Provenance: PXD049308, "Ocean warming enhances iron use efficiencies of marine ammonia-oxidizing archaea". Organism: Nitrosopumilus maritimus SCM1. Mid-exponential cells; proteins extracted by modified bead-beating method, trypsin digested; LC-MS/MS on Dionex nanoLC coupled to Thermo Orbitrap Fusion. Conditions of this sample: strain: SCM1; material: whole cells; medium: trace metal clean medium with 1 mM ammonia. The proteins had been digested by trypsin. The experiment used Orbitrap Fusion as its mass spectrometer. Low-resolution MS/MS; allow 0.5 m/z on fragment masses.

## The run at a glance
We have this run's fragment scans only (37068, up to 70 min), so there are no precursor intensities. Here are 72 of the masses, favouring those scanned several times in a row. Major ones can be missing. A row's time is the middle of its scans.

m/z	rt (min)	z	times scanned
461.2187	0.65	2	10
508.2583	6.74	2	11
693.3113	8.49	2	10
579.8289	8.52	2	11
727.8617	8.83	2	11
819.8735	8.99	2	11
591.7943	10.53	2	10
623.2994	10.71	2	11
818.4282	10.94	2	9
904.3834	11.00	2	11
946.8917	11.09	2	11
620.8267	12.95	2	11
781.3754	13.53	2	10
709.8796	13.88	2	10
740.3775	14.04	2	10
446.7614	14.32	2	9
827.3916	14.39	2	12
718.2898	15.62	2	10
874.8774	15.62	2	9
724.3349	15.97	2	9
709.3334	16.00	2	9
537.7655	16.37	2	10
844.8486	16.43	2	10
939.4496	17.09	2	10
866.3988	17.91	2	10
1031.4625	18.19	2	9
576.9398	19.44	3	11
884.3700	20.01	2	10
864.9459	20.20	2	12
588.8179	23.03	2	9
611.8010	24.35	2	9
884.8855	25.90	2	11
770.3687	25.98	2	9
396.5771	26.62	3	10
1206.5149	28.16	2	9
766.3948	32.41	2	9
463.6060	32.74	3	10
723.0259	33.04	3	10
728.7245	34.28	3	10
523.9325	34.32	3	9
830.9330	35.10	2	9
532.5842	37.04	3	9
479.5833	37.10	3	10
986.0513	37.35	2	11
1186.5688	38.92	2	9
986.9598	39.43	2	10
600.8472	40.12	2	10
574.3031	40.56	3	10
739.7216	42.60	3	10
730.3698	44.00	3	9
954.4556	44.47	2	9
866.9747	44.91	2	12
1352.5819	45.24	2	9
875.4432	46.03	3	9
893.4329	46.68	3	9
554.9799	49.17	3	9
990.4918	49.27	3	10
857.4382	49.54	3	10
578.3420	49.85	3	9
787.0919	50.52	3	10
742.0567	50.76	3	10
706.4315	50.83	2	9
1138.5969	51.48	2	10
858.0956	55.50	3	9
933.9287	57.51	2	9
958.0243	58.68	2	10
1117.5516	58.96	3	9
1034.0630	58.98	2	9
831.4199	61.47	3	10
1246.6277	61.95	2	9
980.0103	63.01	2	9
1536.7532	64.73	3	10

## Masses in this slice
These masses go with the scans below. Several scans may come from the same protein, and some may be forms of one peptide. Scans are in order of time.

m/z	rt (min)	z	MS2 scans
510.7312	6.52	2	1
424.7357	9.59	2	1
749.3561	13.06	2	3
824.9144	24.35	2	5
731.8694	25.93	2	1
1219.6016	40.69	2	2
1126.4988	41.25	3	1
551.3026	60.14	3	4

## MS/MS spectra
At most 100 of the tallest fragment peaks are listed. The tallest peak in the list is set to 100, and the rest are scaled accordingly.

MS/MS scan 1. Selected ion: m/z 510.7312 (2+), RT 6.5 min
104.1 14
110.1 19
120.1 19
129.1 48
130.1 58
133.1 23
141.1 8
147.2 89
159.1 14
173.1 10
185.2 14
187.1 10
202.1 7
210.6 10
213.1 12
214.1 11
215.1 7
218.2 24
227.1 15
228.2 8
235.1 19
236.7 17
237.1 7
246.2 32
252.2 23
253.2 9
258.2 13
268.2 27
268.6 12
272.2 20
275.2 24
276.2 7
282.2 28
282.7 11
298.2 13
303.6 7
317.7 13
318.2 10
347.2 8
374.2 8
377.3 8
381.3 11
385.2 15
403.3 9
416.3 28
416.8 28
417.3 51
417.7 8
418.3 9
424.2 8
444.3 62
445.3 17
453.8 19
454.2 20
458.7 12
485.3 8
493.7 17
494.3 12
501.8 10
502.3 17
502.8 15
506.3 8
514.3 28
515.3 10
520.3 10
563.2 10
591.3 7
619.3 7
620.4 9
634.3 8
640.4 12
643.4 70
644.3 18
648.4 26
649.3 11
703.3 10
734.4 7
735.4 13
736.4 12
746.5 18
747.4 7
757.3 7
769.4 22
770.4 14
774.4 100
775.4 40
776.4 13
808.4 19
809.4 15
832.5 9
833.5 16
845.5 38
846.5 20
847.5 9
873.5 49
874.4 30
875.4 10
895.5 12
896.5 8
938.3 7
Peptide call: NHEC[Carbamidomethyl]FSVK (prob. 0.95)
Peaks accounted for:
m/z 110.1: H immonium
m/z 120.1: F immonium
m/z 129.1: y1-H2O
m/z 130.1: y1-NH3
m/z 147.2: y1
m/z 235.1: b2-NH3
m/z 246.2: y2
m/z 252.2: b2
m/z 381.3: b3
m/z 385.2: y6^2
m/z 453.8: y7^2
m/z 501.8: precursor-H2O^2
m/z 640.4: y5
m/z 757.3: b6-H2O
m/z 769.4: y6
m/z 770.4: y6+i

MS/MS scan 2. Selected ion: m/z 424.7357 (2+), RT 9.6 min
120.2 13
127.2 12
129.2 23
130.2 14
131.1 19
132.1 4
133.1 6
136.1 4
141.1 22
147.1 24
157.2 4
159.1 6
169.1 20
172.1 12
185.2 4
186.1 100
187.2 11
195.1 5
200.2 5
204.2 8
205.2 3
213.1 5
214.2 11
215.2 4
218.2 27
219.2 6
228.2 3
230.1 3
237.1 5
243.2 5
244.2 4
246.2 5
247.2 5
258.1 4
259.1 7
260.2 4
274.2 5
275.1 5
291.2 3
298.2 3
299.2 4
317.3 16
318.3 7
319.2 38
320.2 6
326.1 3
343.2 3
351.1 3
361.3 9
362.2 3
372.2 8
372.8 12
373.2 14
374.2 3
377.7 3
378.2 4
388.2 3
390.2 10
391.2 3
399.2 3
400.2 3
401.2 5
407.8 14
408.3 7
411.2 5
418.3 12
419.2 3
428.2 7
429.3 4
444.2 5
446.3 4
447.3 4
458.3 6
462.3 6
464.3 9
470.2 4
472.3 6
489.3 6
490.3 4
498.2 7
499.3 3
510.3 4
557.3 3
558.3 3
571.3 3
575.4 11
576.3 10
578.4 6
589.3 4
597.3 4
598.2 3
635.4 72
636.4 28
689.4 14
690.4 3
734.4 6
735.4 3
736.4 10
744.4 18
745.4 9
Peptide call: NVGNFVAK (prob. 0.99)
Peaks accounted for:
m/z 120.2: F immonium
m/z 129.2: y1-H2O
m/z 147.1: y1
m/z 186.1: a2
m/z 200.2: y2-H2O
m/z 214.2: b2
m/z 218.2: y2
m/z 243.2: a3
m/z 317.3: y3
m/z 447.3: y4-NH3
m/z 464.3: y4
m/z 578.4: y5
m/z 635.4: y6
m/z 636.4: y6+i
m/z 734.4: y7
m/z 735.4: y7+i

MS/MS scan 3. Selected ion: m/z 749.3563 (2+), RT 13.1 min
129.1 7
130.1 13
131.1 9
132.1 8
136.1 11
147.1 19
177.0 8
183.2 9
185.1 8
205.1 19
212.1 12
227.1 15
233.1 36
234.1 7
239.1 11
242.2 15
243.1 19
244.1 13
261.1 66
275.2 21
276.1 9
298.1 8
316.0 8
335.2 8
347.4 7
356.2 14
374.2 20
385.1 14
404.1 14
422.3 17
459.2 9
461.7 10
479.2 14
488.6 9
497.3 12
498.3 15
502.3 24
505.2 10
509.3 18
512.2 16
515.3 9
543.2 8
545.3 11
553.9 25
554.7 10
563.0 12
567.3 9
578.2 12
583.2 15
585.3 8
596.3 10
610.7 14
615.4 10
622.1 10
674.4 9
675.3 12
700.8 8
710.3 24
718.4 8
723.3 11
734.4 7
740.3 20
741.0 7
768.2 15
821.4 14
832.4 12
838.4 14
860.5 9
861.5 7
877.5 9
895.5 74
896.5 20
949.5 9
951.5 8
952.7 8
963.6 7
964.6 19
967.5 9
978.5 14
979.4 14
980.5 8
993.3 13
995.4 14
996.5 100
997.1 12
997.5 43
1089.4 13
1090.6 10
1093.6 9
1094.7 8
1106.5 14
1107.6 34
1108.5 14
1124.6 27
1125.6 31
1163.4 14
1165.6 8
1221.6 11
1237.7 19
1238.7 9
Peptide call: EMIQTGQNSSFGAK (prob. 0.99)
Peaks accounted for:
m/z 129.1: y1-H2O
m/z 130.1: y1-NH3
m/z 147.1: y1
m/z 233.1: a2
m/z 243.1: b2-H2O
m/z 261.1: b2
m/z 275.2: y3
m/z 356.2: b3-H2O
m/z 374.2: b3
m/z 422.3: y4
m/z 502.3: b4
m/z 509.3: y5
m/z 563.0: y11^2
m/z 585.3: b5-H2O
m/z 596.3: y6
m/z 710.3: y7
m/z 740.3: precursor-H2O^2
m/z 821.4: y8-NH3
m/z 838.4: y8
m/z 895.5: y9
m/z 896.5: y9+i
m/z 978.5: y10-H2O
m/z 996.5: y10
m/z 1106.5: y11-H2O
m/z 1124.6: y11
m/z 1237.7: y12
m/z 1238.7: y12+i

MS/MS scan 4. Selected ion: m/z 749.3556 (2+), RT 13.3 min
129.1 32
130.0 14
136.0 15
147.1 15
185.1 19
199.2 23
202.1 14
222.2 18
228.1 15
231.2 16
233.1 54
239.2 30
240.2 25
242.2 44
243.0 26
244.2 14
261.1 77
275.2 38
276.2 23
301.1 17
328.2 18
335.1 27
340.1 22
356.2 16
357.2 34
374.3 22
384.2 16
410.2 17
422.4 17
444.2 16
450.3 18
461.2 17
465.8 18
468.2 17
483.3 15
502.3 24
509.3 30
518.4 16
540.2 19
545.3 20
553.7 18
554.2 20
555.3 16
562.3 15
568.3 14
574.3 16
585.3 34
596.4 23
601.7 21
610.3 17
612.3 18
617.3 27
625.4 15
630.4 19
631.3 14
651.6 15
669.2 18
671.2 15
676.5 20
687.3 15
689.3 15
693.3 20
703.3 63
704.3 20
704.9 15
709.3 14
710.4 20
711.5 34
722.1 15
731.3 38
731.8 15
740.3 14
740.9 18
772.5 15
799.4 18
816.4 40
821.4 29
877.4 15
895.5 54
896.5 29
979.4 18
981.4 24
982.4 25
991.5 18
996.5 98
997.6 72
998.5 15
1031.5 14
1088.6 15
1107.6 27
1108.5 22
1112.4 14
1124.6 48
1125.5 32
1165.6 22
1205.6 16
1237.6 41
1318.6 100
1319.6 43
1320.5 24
Same precursor as scan 3 and at about the same time. Recurring here: that scan's y4, y5, y6, y7, y9, y10, y11 and y12.
Peptide call: EMIQTGQNSSFGAK (prob. 0.99)
Peaks accounted for:
m/z 129.1: y1-H2O
m/z 147.1: y1
m/z 233.1: a2
m/z 261.1: b2
m/z 275.2: y3
m/z 356.2: b3-H2O
m/z 374.3: b3
m/z 422.4: y4
m/z 502.3: b4
m/z 509.3: y5
m/z 585.3: b5-H2O
m/z 596.4: y6
m/z 693.3: y7-NH3
m/z 710.4: y7
m/z 740.3: precursor-H2O^2
m/z 821.4: y8-NH3
m/z 877.4: y9-H2O
m/z 895.5: y9
m/z 896.5: y9+i
m/z 996.5: y10
m/z 997.6: y10+i
m/z 1107.6: y11-NH3
m/z 1108.5: y11-NH3+i
m/z 1124.6: y11
m/z 1125.5: y11+i
m/z 1205.6: b11-H2O
m/z 1237.6: y12

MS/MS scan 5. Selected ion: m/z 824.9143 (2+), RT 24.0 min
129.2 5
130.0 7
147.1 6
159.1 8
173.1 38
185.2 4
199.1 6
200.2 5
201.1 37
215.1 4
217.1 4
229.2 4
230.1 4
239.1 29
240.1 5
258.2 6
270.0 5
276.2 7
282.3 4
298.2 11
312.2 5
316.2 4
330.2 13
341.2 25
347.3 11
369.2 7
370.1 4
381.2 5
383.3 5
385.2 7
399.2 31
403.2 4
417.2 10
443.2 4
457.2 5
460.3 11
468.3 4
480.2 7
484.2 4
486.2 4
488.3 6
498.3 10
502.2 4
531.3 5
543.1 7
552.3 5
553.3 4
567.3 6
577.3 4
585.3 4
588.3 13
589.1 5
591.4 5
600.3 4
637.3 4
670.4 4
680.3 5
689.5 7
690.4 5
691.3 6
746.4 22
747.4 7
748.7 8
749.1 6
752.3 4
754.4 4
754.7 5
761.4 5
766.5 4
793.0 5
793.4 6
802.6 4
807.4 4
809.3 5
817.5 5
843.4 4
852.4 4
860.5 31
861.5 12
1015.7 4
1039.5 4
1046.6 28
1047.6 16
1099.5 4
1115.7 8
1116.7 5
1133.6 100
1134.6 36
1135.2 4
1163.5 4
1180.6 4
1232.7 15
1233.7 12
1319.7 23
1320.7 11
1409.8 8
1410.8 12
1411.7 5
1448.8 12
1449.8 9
Peptide call: TVESVSWNGTGALAEK (prob. 0.99)
Peaks accounted for:
m/z 129.2: y1-H2O
m/z 147.1: y1
m/z 159.1: W immonium
m/z 173.1: a2
m/z 201.1: b2
m/z 258.2: y2-H2O
m/z 276.2: y2
m/z 312.2: b3-H2O
m/z 330.2: b3
m/z 347.3: y3
m/z 399.2: b4-H2O
m/z 417.2: b4
m/z 460.3: y4
m/z 488.3: a5
m/z 498.3: b5-H2O
m/z 531.3: y5
m/z 567.3: y11^2
m/z 585.3: b6-H2O
m/z 588.3: y6
m/z 689.5: y7
m/z 746.4: y8
m/z 747.4: y8+i
m/z 761.4: a7
m/z 843.4: y9-NH3
m/z 860.5: y9
m/z 861.5: y9+i
m/z 1046.6: y10
m/z 1047.6: y10+i
m/z 1115.7: y11-H2O
m/z 1133.6: y11
m/z 1134.6: y11+i
m/z 1232.7: y12
m/z 1233.7: y12+i
m/z 1319.7: y13
m/z 1320.7: y13+i
m/z 1448.8: y14
m/z 1449.8: y14+i

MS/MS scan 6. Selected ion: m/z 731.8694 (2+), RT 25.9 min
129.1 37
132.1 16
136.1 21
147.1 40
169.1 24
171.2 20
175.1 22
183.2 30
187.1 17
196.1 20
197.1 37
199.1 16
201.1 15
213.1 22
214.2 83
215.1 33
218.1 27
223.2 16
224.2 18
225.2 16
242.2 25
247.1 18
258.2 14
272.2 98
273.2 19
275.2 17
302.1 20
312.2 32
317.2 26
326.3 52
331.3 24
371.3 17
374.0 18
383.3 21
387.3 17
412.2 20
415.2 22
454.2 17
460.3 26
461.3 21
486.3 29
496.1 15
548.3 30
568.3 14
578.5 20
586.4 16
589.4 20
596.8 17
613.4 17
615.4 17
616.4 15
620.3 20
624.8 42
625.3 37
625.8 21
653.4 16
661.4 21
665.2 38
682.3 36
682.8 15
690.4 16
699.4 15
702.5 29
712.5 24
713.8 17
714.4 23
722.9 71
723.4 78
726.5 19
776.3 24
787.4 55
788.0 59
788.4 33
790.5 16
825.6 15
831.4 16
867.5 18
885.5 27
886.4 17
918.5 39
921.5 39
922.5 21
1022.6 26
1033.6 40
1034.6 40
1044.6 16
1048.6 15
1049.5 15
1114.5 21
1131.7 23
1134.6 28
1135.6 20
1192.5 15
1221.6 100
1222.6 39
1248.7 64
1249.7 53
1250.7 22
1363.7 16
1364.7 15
Peptide call: QISTDSELEELAK (prob. 0.99)
Peaks accounted for:
m/z 129.1: y1-H2O
m/z 147.1: y1
m/z 201.1: y2-NH3
m/z 214.2: a2
m/z 218.1: y2
m/z 224.2: b2-H2O
m/z 242.2: b2
m/z 312.2: b3-NH3
m/z 331.3: y3
m/z 412.2: b4-H2O
m/z 460.3: y4
m/z 589.4: y5
m/z 702.5: y6
m/z 722.9: precursor-H2O^2
m/z 831.4: y7
m/z 918.5: y8
m/z 1033.6: y9
m/z 1114.5: b10-H2O
m/z 1134.6: y10
m/z 1135.6: y10+i
m/z 1221.6: y11
m/z 1222.6: y11+i

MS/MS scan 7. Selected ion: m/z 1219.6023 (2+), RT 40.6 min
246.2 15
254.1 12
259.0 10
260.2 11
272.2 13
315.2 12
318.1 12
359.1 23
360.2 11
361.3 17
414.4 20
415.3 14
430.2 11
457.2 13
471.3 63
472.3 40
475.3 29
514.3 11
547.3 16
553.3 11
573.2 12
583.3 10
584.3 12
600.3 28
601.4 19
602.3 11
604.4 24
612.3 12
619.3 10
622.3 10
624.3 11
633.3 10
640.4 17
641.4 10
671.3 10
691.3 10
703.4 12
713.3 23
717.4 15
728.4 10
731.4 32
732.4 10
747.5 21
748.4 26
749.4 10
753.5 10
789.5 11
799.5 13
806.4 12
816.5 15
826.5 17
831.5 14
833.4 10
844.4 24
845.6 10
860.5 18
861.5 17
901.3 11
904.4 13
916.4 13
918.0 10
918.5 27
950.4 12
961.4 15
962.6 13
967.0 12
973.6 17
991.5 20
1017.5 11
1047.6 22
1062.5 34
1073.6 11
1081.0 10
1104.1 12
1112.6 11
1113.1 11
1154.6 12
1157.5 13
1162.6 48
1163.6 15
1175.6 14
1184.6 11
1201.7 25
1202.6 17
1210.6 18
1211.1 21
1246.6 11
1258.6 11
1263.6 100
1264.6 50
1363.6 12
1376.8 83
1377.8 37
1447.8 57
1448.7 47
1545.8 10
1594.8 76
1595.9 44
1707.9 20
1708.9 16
Peptide call: ITGAGGGGC[Carbamidomethyl]IFALTDESNLENTIK (prob. 0.99)
Peaks accounted for:
m/z 254.1: b3-H2O
m/z 260.2: y2
m/z 272.2: b3
m/z 315.2: a4
m/z 361.3: y3
m/z 457.2: b6
m/z 475.3: y4
m/z 514.3: b7
m/z 553.3: b8-H2O
m/z 604.4: y5
m/z 703.4: a9
m/z 713.3: b9-H2O
m/z 717.4: y6
m/z 731.4: b9
m/z 732.4: b9+i
m/z 816.5: a10
m/z 826.5: b10-H2O
m/z 831.5: y7
m/z 844.4: b10
m/z 918.5: y8
m/z 991.5: b11
m/z 1047.6: y9
m/z 1062.5: b12
m/z 1112.6: y22^2
m/z 1157.5: b13-H2O
m/z 1162.6: y10
m/z 1163.6: y10+i
m/z 1175.6: b13
m/z 1210.6: precursor-H2O^2
m/z 1246.6: y11-NH3
m/z 1258.6: b14-H2O
m/z 1263.6: y11
m/z 1264.6: y11+i
m/z 1376.8: y12
m/z 1377.8: y12+i
m/z 1447.8: y13
m/z 1448.7: y13+i
m/z 1594.8: y14
m/z 1595.9: y14+i
m/z 1707.9: y15
m/z 1708.9: y15+i

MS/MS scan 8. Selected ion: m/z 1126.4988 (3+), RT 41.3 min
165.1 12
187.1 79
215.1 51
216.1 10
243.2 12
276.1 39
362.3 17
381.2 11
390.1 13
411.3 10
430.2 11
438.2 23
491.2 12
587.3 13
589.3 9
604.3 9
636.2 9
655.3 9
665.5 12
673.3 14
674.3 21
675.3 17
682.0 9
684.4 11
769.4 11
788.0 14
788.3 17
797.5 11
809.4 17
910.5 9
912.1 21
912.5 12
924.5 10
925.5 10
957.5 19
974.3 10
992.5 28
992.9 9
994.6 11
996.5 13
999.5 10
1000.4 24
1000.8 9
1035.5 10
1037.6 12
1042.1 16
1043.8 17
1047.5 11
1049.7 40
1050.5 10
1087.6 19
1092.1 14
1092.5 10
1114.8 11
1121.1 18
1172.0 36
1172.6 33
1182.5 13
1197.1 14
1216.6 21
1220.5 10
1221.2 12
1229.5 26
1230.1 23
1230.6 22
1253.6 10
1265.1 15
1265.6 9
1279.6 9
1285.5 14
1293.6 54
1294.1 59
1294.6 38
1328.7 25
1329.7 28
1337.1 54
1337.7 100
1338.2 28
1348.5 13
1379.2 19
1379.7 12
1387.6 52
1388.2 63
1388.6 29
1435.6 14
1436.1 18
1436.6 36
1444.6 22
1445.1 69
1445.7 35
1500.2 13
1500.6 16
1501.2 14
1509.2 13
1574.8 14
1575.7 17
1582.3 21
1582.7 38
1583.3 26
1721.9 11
Peptide call: TIFQNTSGADC[Carbamidomethyl]TVC[Carbamidomethyl]TFGGLMEYDKENGFSK (prob. 0.99)
Peaks accounted for:
m/z 187.1: a2
m/z 215.1: b2
m/z 362.3: b3
m/z 381.2: y3
m/z 438.2: y4
m/z 587.3: b5-NH3
m/z 604.3: b5
m/z 674.3: y11^2
m/z 788.0: y14^2
m/z 809.4: y7
m/z 912.1: y16^2
m/z 924.5: y8
m/z 1035.5: b10
m/z 1087.6: y9
m/z 1092.1: y19^2
m/z 1172.0: y20^2
m/z 1216.6: y10
m/z 1229.5: y21^2
m/z 1265.1: y22^2
m/z 1279.6: b12-NH3
m/z 1293.6: y23^2
m/z 1337.1: y24^2
m/z 1387.6: y25^2
m/z 1444.6: y26^2
m/z 1574.8: y14
m/z 1582.3: y28^2
m/z 1721.9: y15

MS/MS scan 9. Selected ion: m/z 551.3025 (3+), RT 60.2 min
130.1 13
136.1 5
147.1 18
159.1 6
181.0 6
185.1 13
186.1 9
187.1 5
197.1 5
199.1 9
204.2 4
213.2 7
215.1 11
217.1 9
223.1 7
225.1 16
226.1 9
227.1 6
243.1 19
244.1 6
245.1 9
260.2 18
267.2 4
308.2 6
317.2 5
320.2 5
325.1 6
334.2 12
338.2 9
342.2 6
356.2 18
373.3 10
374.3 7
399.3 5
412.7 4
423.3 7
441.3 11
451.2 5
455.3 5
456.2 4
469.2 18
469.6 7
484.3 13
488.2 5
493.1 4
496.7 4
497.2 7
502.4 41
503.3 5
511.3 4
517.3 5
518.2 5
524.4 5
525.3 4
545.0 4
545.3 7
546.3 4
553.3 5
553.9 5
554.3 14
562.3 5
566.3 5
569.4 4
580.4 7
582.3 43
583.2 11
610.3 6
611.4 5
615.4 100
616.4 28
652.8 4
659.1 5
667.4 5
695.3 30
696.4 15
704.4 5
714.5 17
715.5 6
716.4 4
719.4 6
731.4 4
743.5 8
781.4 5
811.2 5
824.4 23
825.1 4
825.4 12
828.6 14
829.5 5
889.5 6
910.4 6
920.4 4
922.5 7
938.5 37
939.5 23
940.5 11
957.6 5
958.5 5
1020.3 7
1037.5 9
Peptide call: DESHLIENVLELLK (prob. 0.99)
Peaks accounted for:
m/z 130.1: y1-NH3
m/z 147.1: y1
m/z 217.1: a2
m/z 245.1: b2
m/z 260.2: y2
m/z 373.3: y3
m/z 412.7: b7^2
m/z 441.3: y11^3 or a4
m/z 451.2: b4-H2O
m/z 469.2: b4
m/z 484.3: y4-H2O
m/z 502.4: y4
m/z 503.3: y4+i
m/z 554.3: a5
m/z 582.3: b5
m/z 583.2: b5+i
m/z 615.4: y5
m/z 616.4: y5+i
m/z 695.3: b6
m/z 696.4: b6+i
m/z 714.5: y6
m/z 715.5: y6+i
m/z 824.4: b7
m/z 828.6: y7
m/z 829.5: y7+i
m/z 938.5: b8
m/z 939.5: b8+i
m/z 957.6: y8
m/z 1037.5: b9

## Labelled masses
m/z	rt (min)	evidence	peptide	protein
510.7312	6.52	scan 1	NHEC[Carbamidomethyl]FSVK	mvk
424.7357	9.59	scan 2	NVGNFVAK	Uncharacterized protein (A9A3K5)
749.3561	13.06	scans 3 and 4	EMIQTGQNSSFGAK	mvk
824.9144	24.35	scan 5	TVESVSWNGTGALAEK	Uncharacterized protein (A9A3K5)
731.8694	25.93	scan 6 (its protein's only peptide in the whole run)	QISTDSELEELAK	Histidine triad (HIT) protein (A9A268) (rests on one peptide)
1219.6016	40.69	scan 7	ITGAGGGGC[Carbamidomethyl]IFALTDESNLENTIK	mvk
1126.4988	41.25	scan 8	TIFQNTSGADC[Carbamidomethyl]TVC[Carbamidomethyl]TFGGLMEYDKENGFSK	mvk
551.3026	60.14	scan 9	DESHLIENVLELLK	mvk

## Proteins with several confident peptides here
- Scans 1, 3, 4, 7, 8 and 9: 5 peptides of Mevalonate kinase (mvk, A9A427). These scans cover residues 138-167, 211-224, 254-291 and 297-304 of its 313 residues.
- Scans 2 and 5: 2 peptides of Uncharacterized protein (Nmar_1041, A9A3K5). These scans cover residues 28-35 and 48-63 of its 125 residues.